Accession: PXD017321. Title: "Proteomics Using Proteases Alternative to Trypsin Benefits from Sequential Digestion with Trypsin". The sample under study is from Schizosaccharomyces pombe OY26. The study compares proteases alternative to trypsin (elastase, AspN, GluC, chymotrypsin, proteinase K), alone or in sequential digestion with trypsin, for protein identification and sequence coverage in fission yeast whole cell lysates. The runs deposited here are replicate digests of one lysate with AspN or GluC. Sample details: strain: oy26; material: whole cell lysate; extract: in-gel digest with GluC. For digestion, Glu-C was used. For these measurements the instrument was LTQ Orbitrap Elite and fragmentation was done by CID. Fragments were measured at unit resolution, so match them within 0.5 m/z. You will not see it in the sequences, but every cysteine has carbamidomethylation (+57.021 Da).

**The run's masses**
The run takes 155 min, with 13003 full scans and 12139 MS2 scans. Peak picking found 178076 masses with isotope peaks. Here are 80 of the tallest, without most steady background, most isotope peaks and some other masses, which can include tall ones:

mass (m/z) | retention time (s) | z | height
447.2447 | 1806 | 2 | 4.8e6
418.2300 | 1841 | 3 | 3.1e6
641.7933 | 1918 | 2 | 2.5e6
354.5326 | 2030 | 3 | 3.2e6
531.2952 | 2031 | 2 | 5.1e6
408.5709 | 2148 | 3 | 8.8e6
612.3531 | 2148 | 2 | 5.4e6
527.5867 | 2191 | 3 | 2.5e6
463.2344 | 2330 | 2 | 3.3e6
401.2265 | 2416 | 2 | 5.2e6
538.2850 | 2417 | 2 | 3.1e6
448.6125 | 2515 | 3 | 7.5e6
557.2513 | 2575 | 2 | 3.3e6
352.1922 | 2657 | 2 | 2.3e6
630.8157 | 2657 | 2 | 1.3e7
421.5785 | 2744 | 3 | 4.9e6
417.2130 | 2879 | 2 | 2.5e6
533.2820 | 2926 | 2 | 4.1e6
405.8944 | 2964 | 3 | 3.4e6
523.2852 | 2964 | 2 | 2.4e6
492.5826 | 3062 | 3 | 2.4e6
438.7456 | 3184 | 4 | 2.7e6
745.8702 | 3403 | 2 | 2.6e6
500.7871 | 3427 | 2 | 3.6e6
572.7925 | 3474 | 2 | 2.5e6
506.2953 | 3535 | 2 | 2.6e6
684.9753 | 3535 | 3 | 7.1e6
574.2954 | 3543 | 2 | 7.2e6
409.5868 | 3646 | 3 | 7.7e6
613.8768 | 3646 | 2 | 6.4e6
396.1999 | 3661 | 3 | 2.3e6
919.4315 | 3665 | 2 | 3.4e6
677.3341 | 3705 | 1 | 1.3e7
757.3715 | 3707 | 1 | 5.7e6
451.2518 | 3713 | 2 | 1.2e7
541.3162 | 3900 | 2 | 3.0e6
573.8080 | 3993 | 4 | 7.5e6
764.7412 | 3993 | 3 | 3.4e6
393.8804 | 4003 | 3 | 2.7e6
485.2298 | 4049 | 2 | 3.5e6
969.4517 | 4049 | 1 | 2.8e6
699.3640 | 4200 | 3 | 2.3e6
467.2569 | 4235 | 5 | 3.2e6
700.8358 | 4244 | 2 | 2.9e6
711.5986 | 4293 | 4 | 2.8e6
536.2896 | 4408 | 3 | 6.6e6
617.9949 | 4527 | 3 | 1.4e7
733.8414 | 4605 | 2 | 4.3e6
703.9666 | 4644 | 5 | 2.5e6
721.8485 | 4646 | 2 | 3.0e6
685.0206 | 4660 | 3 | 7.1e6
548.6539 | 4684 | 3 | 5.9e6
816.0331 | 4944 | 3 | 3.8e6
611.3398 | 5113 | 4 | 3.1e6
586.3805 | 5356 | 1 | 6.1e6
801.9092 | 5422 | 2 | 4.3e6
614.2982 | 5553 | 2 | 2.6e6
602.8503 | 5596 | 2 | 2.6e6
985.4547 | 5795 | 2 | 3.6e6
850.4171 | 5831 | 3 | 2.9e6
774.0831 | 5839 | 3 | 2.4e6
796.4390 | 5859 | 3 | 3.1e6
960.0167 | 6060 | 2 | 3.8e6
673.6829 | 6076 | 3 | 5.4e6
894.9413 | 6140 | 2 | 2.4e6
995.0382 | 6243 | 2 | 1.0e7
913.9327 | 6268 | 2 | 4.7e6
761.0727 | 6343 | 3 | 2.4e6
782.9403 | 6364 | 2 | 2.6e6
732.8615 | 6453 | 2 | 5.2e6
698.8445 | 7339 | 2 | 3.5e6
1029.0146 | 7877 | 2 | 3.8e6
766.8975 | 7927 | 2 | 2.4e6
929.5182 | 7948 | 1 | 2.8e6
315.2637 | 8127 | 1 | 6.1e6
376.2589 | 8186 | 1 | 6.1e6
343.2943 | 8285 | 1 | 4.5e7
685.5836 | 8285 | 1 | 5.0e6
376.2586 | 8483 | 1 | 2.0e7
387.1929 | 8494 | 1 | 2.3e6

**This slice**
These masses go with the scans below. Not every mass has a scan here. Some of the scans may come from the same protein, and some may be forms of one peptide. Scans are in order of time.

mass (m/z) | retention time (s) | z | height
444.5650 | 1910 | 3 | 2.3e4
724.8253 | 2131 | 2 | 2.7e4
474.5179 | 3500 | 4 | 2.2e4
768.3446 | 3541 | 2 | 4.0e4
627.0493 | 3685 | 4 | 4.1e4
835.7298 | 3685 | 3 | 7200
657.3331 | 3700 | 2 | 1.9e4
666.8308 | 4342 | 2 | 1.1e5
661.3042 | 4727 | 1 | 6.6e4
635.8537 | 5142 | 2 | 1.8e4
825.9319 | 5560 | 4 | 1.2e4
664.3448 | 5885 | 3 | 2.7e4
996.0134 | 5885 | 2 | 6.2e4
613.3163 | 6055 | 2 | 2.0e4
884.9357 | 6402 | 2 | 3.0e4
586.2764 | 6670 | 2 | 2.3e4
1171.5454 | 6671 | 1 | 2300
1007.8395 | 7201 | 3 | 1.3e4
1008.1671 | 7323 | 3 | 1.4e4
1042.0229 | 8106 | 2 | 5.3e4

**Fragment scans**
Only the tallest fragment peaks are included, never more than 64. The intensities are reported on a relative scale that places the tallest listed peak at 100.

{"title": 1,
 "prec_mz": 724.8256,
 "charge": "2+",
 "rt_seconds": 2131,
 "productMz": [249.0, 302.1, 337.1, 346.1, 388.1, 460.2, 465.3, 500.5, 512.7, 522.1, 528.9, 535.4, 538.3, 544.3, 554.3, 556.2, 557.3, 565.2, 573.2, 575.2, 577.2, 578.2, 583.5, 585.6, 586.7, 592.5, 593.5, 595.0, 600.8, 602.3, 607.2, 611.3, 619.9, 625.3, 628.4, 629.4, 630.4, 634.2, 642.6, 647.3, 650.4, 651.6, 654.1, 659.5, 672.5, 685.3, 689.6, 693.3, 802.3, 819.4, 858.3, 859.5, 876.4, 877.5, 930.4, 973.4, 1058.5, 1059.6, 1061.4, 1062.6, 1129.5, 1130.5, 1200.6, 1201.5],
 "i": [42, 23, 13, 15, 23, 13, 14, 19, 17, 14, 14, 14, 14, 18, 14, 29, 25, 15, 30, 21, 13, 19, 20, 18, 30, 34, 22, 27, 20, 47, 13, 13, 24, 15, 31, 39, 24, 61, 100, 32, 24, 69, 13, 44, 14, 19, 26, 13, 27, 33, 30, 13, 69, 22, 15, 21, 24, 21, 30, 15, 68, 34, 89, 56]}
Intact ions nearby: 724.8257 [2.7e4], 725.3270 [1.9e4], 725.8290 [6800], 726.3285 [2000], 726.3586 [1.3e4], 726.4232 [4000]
Candidates: {"LNCGQGGDKQAATE": 0.99}
What each peak is: 1200.6: b(12); 876.4: y(9); 1129.5: b(11); 1201.5: b(12) M+1; 602.3: a(6) or y(12)-H2O^2+; 249.0: y(2); 1130.5: b(11) M+1; 819.4: y(8); 647.3: y(6); 573.2: b(5); 1061.4: y(11); 556.2: b(5)-NH3; 802.3: b(8); 1058.5: b(10); 388.1: b(3); 302.1: y(3)-H2O; 877.5: y(9) M+1; 1059.6: b(10) M+1; 600.8: b(12)^2+; 930.4: b(9); 611.3: y(12)^2+

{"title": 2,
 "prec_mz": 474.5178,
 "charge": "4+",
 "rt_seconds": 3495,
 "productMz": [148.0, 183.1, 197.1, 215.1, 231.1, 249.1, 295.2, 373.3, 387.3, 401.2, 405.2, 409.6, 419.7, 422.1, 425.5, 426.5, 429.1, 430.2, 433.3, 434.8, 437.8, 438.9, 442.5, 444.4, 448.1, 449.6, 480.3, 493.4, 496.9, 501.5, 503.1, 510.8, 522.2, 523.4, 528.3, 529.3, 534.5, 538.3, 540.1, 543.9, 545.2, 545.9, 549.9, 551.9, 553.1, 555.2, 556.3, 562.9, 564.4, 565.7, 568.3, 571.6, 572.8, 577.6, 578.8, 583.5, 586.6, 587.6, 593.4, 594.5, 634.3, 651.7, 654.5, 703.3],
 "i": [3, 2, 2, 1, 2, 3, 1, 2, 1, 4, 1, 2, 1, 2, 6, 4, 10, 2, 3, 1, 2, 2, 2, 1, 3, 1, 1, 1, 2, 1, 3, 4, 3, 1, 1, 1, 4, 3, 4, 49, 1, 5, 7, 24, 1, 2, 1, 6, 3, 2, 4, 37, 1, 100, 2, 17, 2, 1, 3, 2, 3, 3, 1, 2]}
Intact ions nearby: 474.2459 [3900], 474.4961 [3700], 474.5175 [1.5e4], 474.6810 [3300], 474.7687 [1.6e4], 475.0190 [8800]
Candidates: no peptide assigned

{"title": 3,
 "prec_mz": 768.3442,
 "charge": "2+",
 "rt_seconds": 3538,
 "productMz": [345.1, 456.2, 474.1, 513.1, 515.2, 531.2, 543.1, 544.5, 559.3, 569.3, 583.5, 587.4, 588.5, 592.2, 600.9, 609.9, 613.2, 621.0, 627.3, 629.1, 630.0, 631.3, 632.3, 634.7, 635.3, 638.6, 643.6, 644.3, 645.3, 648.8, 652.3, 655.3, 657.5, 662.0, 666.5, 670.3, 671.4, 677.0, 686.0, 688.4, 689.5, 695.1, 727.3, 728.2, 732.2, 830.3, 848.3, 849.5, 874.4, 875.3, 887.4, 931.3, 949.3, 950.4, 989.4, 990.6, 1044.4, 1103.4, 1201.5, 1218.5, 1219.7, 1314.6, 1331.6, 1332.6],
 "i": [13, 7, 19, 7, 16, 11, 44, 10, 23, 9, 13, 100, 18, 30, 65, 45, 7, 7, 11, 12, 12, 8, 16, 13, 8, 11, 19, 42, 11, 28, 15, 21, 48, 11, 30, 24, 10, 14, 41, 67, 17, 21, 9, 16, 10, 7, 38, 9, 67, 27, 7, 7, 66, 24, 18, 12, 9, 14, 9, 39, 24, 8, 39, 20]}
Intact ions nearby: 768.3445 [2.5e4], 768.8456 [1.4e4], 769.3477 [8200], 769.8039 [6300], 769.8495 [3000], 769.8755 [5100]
Candidates: {"SRETITGEDNDLGE": 0.99}
What each peak is: 587.4: b(5); 874.4: b(8); 688.4: b(6); 949.3: y(9); 609.9: b(11)^2+; 644.3: y(6)-H2O; 1331.6: b(12); 1218.5: b(11); 848.3: y(8); 875.3: b(8) M+1; 950.4: y(9) M+1; 670.3: b(6)-H2O; 1219.7: b(11) M+1; 559.3: a(5); 1332.6: b(12) M+1; 474.1: b(4); 588.5: b(5) M+1; 989.4: b(9); 689.5: b(6) M+1; 1103.4: b(10); 645.3: y(6)-H2O M+1; 569.3: b(5)-H2O; 849.5: y(8) M+1; 1201.5: b(11)-NH3; 1044.4: y(10)-H2O; 727.3: b(7)-H2O; 1314.6: b(12)-NH3; 830.3: y(8)-H2O; 456.2: b(4)-H2O; 931.3: y(9)-H2O

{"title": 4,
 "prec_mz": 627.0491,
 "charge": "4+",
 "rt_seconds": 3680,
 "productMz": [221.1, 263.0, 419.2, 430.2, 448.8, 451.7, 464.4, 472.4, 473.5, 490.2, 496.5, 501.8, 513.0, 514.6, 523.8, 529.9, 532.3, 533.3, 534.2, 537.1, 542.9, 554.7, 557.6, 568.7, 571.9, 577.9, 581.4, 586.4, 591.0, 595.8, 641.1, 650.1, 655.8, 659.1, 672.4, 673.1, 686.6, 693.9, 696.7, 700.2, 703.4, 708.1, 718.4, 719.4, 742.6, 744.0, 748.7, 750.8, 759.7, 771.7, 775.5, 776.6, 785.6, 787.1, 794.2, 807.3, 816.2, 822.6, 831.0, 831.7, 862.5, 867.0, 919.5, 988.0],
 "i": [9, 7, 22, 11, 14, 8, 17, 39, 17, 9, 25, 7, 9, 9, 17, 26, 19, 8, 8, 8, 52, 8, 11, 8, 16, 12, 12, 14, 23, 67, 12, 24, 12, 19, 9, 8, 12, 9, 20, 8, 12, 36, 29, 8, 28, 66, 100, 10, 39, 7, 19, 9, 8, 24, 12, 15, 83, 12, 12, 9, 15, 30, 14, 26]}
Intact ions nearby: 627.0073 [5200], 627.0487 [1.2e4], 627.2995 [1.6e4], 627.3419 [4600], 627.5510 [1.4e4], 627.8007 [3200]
Candidates: {"THNHPTAVSPFPGAATGSGGEIRDE": 0.99}
What each peak is: 748.7: b(23)^3+; 595.8: b(11)^2+; 472.4: b(14)^3+; 708.1: b(14)^2+; 718.4: y(6); 419.2: y(3); 659.1: y(14)^2+; 775.5: y(7); 532.3: y(4); 862.5: y(8); 919.5: y(9); 794.2: b(16)^2+; 822.6: b(17)^2+; 672.4: b(13)^2+; 490.2: b(4); 776.6: y(7) M+1; 533.3: y(4) M+1; 719.4: y(6) M+1; 263.0: y(2)

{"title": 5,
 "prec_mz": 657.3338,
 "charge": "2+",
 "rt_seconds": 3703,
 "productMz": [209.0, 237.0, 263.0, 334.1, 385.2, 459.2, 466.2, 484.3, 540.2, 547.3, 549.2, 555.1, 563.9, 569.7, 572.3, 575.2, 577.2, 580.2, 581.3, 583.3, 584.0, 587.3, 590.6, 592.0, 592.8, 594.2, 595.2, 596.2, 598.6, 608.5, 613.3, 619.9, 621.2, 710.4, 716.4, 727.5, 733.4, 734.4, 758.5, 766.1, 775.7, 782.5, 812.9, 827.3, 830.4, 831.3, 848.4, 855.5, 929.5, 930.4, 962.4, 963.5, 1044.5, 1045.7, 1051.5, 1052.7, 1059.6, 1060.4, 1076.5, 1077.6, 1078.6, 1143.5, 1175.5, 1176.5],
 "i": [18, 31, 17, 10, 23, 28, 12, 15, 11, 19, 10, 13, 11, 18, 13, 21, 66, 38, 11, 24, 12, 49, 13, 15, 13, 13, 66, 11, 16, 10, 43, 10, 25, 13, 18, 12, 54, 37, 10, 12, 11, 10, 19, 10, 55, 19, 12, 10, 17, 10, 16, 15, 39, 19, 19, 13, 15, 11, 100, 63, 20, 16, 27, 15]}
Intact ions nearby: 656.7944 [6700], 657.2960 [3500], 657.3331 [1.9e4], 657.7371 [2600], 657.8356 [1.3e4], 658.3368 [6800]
Candidates: {"VAVDVNEKPVDE": 0.99}
What each peak is: 830.4: y(7); 587.3: y(5); 1044.5: y(9); 580.2: b(6)-H2O; 459.2: y(4); 385.2: b(4); 831.3: y(7) M+1; 1045.7: y(9) M+1; 1051.5: b(10); 716.4: y(6); 929.5: y(8); 263.0: y(2); 1143.5: y(10); 484.3: b(5); 710.4: b(7)-NH3; 572.3: y(10)^2+; 466.2: b(5)-H2O; 584.0: b(11)^2+; 930.4: y(8) M+1; 855.5: b(8)

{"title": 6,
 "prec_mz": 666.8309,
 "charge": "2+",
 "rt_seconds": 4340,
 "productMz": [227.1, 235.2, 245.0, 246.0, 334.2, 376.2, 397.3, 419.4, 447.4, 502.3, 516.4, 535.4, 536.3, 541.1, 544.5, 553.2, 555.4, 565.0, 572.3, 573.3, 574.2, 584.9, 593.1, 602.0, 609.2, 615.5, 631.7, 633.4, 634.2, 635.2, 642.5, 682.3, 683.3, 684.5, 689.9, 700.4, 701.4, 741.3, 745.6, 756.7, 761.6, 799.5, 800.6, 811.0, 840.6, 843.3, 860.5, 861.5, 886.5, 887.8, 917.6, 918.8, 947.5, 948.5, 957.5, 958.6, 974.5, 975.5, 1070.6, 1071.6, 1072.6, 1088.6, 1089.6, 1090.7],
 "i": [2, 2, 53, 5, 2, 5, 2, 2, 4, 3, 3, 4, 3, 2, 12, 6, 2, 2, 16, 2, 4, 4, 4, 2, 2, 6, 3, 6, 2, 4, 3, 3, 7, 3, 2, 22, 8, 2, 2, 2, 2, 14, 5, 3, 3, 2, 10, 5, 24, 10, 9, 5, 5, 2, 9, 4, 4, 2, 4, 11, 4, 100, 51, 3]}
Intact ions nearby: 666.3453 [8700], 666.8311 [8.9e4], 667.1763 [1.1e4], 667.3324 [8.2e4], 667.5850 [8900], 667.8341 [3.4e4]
Candidates: {"LDFASVQRGNPE": 0.99}
What each peak is: 1088.6: b(10); 245.0: y(2); 1089.6: b(10) M+1; 886.5: y(8); 700.4: y(6); 572.3: y(5); 799.5: y(7); 1071.6: b(10)-NH3; 917.6: b(8); 957.5: y(9); 701.4: y(6) M+1; 683.3: y(6)-NH3; 633.4: b(6); 376.2: b(3); 800.6: y(7) M+1; 918.8: b(8) M+1; 1070.6: b(10)-H2O; 1072.6: b(10)-NH3 M+1; 974.5: b(9); 958.6: y(9) M+1; 682.3: y(6)-H2O; 516.4: b(5)-H2O; 573.3: y(5) M+1; 975.5: b(9) M+1; 634.2: b(6) M+1; 227.1: y(2)-H2O; 555.4: y(5)-NH3

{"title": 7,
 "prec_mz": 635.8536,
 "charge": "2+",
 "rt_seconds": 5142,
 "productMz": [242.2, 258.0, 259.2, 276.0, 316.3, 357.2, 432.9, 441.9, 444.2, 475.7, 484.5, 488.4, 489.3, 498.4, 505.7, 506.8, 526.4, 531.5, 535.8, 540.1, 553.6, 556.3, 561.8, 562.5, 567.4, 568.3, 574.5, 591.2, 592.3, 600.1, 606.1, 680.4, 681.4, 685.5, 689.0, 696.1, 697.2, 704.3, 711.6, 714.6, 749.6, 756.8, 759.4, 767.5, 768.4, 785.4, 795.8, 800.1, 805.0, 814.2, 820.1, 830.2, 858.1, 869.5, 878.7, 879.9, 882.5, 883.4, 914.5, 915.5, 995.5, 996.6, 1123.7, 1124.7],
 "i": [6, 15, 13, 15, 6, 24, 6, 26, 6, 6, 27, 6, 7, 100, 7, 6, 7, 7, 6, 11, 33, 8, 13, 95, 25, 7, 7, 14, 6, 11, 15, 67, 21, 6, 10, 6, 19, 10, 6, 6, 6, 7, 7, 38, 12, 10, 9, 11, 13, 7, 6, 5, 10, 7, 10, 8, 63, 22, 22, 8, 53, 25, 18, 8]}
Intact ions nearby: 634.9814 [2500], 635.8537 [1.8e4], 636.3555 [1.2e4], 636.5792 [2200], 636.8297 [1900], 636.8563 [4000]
Candidates: {"SLRPILSDLQE": 0.99}
What each peak is: 498.4: b(9)^2+; 562.5: b(10)^2+; 680.4: b(6); 882.5: b(8); 995.5: b(9); 767.5: b(7); 441.9: b(8)^2+; 996.6: b(9) M+1; 567.4: b(5); 357.2: b(3); 883.4: b(8) M+1; 914.5: y(8); 681.4: b(6) M+1; 1123.7: b(10); 258.0: y(2)-H2O; 276.0: y(2); 591.2: y(5); 768.4: b(7) M+1; 704.3: y(6); 915.5: y(8) M+1; 1124.7: b(10) M+1; 568.3: b(5) M+1; 535.8: y(9)^2+; 749.6: b(7)-H2O

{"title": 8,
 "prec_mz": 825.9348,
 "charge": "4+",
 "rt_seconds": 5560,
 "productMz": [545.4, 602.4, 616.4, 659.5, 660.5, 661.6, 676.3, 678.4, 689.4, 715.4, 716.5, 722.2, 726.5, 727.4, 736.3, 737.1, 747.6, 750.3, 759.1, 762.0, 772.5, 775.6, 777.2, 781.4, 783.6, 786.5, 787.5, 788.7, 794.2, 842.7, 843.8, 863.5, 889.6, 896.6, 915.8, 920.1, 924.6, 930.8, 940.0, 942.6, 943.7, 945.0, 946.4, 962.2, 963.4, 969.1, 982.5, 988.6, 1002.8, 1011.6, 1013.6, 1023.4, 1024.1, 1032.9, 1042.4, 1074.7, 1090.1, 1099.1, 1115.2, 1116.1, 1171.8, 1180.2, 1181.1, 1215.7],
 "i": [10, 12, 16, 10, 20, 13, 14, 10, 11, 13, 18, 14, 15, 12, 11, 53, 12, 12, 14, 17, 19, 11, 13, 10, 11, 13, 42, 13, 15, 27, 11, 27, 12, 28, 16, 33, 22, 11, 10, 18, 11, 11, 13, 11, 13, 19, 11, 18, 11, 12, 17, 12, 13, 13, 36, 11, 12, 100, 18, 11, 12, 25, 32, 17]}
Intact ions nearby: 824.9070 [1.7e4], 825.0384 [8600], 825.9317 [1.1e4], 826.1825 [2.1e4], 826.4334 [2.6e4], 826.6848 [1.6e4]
Candidates: not identified

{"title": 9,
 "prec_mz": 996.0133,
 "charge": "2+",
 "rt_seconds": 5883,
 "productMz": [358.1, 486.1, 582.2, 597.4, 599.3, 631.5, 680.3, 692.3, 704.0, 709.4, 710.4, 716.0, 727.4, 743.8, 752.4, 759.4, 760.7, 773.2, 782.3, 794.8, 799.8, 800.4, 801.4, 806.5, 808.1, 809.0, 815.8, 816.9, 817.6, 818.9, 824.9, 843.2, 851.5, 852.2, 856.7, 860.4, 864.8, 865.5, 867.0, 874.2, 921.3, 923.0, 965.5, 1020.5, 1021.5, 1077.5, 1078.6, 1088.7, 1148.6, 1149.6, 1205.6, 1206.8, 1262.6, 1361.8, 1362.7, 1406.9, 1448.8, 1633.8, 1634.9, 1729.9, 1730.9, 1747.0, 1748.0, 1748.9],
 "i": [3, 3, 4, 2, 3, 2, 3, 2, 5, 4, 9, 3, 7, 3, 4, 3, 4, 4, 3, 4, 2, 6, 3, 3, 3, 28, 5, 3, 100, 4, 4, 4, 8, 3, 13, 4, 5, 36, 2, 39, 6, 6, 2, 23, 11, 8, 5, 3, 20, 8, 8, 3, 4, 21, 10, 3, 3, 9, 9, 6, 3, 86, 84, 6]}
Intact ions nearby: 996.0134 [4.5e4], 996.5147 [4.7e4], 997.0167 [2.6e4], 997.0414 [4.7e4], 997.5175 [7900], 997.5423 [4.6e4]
Candidates: {"NIIQSIHDVGAGGVSNALPE": 0.99}
What each peak is: 817.6: b(17)^2+; 1747.0: b(18); 1748.0: b(18) M+1; 874.2: b(18)^2+; 1020.5: b(9); 1361.8: b(14); 1148.6: b(11); 1021.5: b(9) M+1; 1362.7: b(14) M+1; 1633.8: b(17); 1634.9: b(17) M+1; 1149.6: b(11) M+1; 1205.6: b(12); 1077.5: b(10); 1729.9: b(18)-NH3; 1078.6: b(10) M+1; 1262.6: b(13); 1730.9: b(18)-NH3 M+1; 806.5: b(7); 358.1: y(3); 1448.8: b(15); 1206.8: b(12) M+1

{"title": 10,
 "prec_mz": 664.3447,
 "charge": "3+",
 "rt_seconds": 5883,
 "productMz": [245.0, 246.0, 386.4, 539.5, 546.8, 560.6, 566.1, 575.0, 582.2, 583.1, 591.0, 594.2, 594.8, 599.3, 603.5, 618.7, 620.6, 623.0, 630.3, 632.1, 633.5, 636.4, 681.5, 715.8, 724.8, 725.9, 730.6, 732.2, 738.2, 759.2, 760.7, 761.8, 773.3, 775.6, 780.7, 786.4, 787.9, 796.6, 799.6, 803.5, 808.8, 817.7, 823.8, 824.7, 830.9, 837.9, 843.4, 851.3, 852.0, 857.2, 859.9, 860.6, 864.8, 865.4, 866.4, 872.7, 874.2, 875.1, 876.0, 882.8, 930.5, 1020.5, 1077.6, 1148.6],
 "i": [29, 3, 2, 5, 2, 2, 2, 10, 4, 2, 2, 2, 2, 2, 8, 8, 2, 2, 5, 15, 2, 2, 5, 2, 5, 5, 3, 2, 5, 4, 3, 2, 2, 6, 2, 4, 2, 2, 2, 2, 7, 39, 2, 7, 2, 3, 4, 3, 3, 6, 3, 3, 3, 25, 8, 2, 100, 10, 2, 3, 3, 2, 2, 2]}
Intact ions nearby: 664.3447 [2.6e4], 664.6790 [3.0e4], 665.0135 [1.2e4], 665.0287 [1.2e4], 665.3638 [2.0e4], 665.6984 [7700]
The same neutral mass as scan 9, in a different charge state and at about the same time. Recurring here: scan 9's b(10), b(17)^2+ and b(18)^2+.
Candidates: {"NIIQSIHDVGAGGVSNALPE": 0.99}
What each peak is: 874.2: b(18)^2+; 817.7: b(17)^2+; 245.0: y(2); 865.4: b(18)-NH3^2+ or b(18)-H2O^2+; 632.1: b(13)^2+; 575.0: b(11)^2+; 603.5: b(12)^2+; 630.3: y(6); 724.8: b(15)^2+; 681.5: b(14)^2+; 786.4: y(8); 843.4: y(9); 1077.6: b(10)

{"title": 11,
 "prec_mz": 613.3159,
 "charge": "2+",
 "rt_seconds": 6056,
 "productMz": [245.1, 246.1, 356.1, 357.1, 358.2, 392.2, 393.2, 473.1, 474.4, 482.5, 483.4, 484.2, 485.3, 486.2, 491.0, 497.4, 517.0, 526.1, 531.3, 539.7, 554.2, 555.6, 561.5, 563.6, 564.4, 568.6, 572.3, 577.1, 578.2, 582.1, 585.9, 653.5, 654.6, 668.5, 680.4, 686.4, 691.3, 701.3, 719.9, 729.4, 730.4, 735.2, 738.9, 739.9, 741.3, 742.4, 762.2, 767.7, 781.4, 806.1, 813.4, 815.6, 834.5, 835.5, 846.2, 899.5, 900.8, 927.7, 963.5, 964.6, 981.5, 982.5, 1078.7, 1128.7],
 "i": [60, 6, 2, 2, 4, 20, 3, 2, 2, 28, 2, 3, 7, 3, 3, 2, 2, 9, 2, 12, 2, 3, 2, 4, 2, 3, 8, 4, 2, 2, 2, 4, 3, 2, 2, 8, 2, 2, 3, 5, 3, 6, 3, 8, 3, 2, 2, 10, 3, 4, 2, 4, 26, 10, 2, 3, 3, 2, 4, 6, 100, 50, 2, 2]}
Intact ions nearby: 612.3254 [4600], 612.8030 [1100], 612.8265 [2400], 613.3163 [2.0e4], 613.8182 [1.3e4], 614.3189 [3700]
Candidates: {"KAVWSYVFPE": 0.99}
What each peak is: 981.5: b(8); 245.1: y(2); 982.5: b(8) M+1; 482.5: b(8)-H2O^2+; 834.5: b(7); 392.2: y(3); 539.7: b(9)^2+; 835.5: b(7) M+1; 572.3: b(5); 485.3: b(4); 963.5: b(8)-H2O; 741.3: y(6); 486.2: b(4) M+1; 393.2: y(3) M+1; 1078.7: b(9)

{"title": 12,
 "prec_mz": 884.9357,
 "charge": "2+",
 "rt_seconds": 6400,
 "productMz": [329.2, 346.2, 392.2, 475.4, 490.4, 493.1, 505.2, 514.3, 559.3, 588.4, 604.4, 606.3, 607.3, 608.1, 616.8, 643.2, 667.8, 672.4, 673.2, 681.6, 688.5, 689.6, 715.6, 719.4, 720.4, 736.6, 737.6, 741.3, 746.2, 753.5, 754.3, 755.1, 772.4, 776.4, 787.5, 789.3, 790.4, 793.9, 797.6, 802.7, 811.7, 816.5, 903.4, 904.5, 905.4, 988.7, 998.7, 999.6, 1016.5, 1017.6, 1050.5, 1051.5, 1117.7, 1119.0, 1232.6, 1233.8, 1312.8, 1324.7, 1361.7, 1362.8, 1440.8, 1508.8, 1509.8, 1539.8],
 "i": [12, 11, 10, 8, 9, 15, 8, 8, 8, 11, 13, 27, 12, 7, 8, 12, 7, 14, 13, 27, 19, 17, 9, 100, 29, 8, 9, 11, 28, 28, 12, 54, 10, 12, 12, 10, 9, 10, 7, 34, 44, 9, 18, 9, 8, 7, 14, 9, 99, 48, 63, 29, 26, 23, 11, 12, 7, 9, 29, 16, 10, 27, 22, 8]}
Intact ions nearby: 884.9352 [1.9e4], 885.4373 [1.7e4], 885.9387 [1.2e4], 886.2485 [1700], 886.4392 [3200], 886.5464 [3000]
Candidates: {"TQVKFDPSITDEFLE": 0.99}
What each peak is: 719.4: b(6); 1016.5: b(9); 1050.5: y(9); 755.1: b(13)^2+; 1017.6: b(9) M+1; 811.7: b(14)^2+; 720.4: b(6) M+1; 1051.5: y(9) M+1; 1361.7: b(12); 753.5: y(6); 681.6: b(12)^2+; 1508.8: b(13); 1117.7: b(10); 1509.8: b(13) M+1; 903.4: b(8); 1362.8: b(12) M+1; 998.7: b(9)-H2O; 604.4: b(5); 329.2: b(3); 754.3: y(6) M+1; 1232.6: b(11); 1440.8: y(12); 816.5: b(7); 904.5: b(8) M+1; 1539.8: y(13); 559.3: b(10)^2+; 988.7: a(9); 1312.8: y(11); 608.1: b(11)-H2O^2+

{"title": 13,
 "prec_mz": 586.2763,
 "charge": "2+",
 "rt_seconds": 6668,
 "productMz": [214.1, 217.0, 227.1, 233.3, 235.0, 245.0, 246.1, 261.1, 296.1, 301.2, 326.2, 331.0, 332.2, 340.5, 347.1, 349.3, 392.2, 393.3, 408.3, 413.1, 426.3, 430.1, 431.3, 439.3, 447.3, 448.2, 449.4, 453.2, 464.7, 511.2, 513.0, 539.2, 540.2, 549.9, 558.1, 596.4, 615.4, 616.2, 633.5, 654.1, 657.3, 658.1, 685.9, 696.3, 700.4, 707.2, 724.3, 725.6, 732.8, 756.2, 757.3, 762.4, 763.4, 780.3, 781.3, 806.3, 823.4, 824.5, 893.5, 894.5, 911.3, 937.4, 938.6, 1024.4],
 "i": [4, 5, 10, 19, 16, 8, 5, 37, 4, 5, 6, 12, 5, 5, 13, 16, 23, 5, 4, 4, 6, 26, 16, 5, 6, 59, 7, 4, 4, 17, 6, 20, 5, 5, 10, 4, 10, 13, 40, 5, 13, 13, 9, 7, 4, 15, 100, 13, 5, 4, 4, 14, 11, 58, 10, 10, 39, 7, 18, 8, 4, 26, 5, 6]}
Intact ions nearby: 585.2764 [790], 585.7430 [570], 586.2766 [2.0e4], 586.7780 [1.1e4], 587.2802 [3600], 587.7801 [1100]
Candidates: {"LFMFGQVNSE": 0.99}
What each peak is: 724.3: b(6); 448.2: y(4); 780.3: y(7); 633.5: y(6); 823.4: b(7); 261.1: b(2); 937.4: b(8); 430.1: y(4)-H2O; 392.2: b(3); 539.2: b(4); 511.2: a(4); 235.0: y(2); 349.3: y(3); 707.2: b(6)-NH3; 762.4: y(7)-H2O; 616.2: y(6)-NH3; 331.0: y(3)-H2O; 806.3: b(7)-NH3; 781.3: y(7) M+1; 449.4: y(4) M+1; 824.5: b(7) M+1; 1024.4: b(9); 393.3: b(3) M+1; 540.2: b(4) M+1; 217.0: y(2)-H2O; 911.3: y(8)

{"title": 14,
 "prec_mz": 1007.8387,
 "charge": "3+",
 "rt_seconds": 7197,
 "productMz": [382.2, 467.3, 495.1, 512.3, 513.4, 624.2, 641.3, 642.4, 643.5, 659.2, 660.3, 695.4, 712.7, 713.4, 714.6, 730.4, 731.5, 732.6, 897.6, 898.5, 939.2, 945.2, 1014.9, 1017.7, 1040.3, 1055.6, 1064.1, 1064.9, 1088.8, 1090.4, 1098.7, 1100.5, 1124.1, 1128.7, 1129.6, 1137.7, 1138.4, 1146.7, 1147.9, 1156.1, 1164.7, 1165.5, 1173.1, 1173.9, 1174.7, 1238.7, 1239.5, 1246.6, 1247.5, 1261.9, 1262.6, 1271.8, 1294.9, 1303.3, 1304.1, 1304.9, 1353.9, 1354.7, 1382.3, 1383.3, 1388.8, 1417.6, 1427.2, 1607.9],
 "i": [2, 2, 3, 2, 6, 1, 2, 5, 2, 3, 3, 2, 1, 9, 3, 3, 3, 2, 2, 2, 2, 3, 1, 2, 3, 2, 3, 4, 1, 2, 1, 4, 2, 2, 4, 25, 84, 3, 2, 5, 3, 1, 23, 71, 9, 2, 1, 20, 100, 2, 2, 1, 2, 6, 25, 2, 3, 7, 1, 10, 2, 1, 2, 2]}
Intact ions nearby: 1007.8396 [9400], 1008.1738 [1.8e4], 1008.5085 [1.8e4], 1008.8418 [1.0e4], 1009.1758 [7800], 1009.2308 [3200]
Candidates: {"GNSGTLFAPVNGIWSMKDEPVEFLGKVE": 0.99}
What each peak is: 1137.7: y(20)^2+; 1173.1: y(21)^2+; 1246.6: y(22)^2+; 1303.3: y(23)^2+; 1129.6: y(10)-NH3; 1146.7: y(10); 660.3: b(7)-NH3; 659.2: b(7)-H2O; 730.4: b(8)-H2O; 1353.9: y(24)^2+; 512.3: b(6)-H2O; 1147.9: y(10) M+1

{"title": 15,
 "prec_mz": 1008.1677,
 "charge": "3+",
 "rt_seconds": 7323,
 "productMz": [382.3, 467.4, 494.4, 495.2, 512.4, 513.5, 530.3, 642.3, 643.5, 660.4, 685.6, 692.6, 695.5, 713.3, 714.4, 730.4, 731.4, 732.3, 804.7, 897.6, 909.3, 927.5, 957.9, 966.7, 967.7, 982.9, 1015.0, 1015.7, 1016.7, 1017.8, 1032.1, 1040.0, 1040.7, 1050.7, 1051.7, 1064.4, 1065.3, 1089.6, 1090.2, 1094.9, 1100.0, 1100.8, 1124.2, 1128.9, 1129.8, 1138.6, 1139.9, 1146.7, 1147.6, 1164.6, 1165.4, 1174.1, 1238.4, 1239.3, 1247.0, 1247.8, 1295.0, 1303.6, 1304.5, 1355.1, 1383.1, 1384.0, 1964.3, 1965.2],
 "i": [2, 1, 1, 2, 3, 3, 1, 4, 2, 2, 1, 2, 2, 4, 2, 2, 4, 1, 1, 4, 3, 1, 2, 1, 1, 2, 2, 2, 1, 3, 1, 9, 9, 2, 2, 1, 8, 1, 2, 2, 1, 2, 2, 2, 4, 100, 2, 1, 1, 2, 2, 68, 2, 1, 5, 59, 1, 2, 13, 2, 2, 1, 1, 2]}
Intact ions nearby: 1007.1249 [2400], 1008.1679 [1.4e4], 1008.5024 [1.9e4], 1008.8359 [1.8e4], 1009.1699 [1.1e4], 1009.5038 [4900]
Candidates: {"GNSGTLFAPVN(deam)GIWSMKDEPVEFLGKVE": 0.60, "anything else": 0.40}
What each peak is: 1174.1: y(21)^2+; 1040.0: y(18)^2+; 1247.0: y(22)^2+; 731.4: b(8)-NH3; 897.6: y(15)^2+; 512.4: b(6)-H2O; 1017.8: y(9); 660.4: b(7)-NH3; 1303.6: y(23)^2+; 1383.1: y(25)^2+; 730.4: b(8)-H2O; 732.3: b(8)-NH3 M+1

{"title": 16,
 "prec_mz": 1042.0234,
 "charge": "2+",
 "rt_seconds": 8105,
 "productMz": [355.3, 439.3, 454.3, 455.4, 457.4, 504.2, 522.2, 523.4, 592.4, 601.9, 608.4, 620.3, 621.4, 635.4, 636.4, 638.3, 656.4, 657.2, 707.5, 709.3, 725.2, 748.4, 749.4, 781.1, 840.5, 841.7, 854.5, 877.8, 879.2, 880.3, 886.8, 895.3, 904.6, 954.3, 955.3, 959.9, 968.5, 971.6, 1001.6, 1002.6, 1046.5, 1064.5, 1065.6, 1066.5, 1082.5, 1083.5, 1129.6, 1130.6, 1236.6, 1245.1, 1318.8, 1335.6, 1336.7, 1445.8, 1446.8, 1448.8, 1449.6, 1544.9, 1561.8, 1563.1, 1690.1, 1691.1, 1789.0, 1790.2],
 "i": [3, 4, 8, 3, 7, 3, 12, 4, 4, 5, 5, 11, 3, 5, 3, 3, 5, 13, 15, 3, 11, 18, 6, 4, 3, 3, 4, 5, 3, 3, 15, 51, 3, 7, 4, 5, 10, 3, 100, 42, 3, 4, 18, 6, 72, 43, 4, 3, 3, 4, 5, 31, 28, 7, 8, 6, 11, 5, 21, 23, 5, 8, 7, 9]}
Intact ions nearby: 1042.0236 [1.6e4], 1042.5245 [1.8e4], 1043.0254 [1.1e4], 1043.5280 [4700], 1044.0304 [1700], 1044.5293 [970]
Candidates: no peptide assigned

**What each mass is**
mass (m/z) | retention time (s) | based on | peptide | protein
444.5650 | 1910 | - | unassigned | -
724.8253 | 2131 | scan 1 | LNCGQGGDKQAATE | ade3
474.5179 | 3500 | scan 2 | unassigned | -
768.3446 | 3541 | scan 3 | SRETITGEDNDLGE | ost1
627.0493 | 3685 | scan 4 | THNHPTAVSPFPGAATGSGGEIRDE | ade3
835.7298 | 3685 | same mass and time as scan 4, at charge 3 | THNHPTAVSPFPGAATGSGGEIRDE | ade3
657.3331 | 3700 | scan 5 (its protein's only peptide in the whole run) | VAVDVNEKPVDE | vid21 (rests on one peptide)
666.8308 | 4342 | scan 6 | LDFASVQRGNPE | ade3
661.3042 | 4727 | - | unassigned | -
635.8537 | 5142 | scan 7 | SLRPILSDLQE | ade3
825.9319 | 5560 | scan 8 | unassigned | -
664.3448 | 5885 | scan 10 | NIIQSIHDVGAGGVSNALPE | ade3
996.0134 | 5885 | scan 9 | NIIQSIHDVGAGGVSNALPE | ade3
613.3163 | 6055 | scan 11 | KAVWSYVFPE | ost1
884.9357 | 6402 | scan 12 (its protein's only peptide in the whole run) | TQVKFDPSITDEFLE | SPAC3G6.03c (rests on one peptide)
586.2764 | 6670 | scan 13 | LFMFGQVNSE | ade3
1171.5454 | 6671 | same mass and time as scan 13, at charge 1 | LFMFGQVNSE | ade3
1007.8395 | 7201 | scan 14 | GNSGTLFAPVNGIWSMKDEPVEFLGKVE | ade3
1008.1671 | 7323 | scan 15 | GNSGTLFAPVN(deam)GIWSMKDEPVEFLGKVE (uncertain) | ade3, if the peptide is right
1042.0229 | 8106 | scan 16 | unassigned | -

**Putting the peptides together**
- Scans 1, 4, 6, 7, 9, 10, 13 and 14: 7 peptides of Phosphoribosylformylglycinamidine synthase (ade3, O14228). These scans cover residues 49-59, 159-172, 213-222, 272-324, 471-482 and 500-519 of its 1323 residues. Scan 15 may belong here too.
- Scans 3 and 11: 2 peptides of Dolichyl-diphosphooligosaccharide--protein glycosyltransferase subunit 1 (ost1, Q10176). These scans cover residues 188-201 and 357-366 of its 450 residues.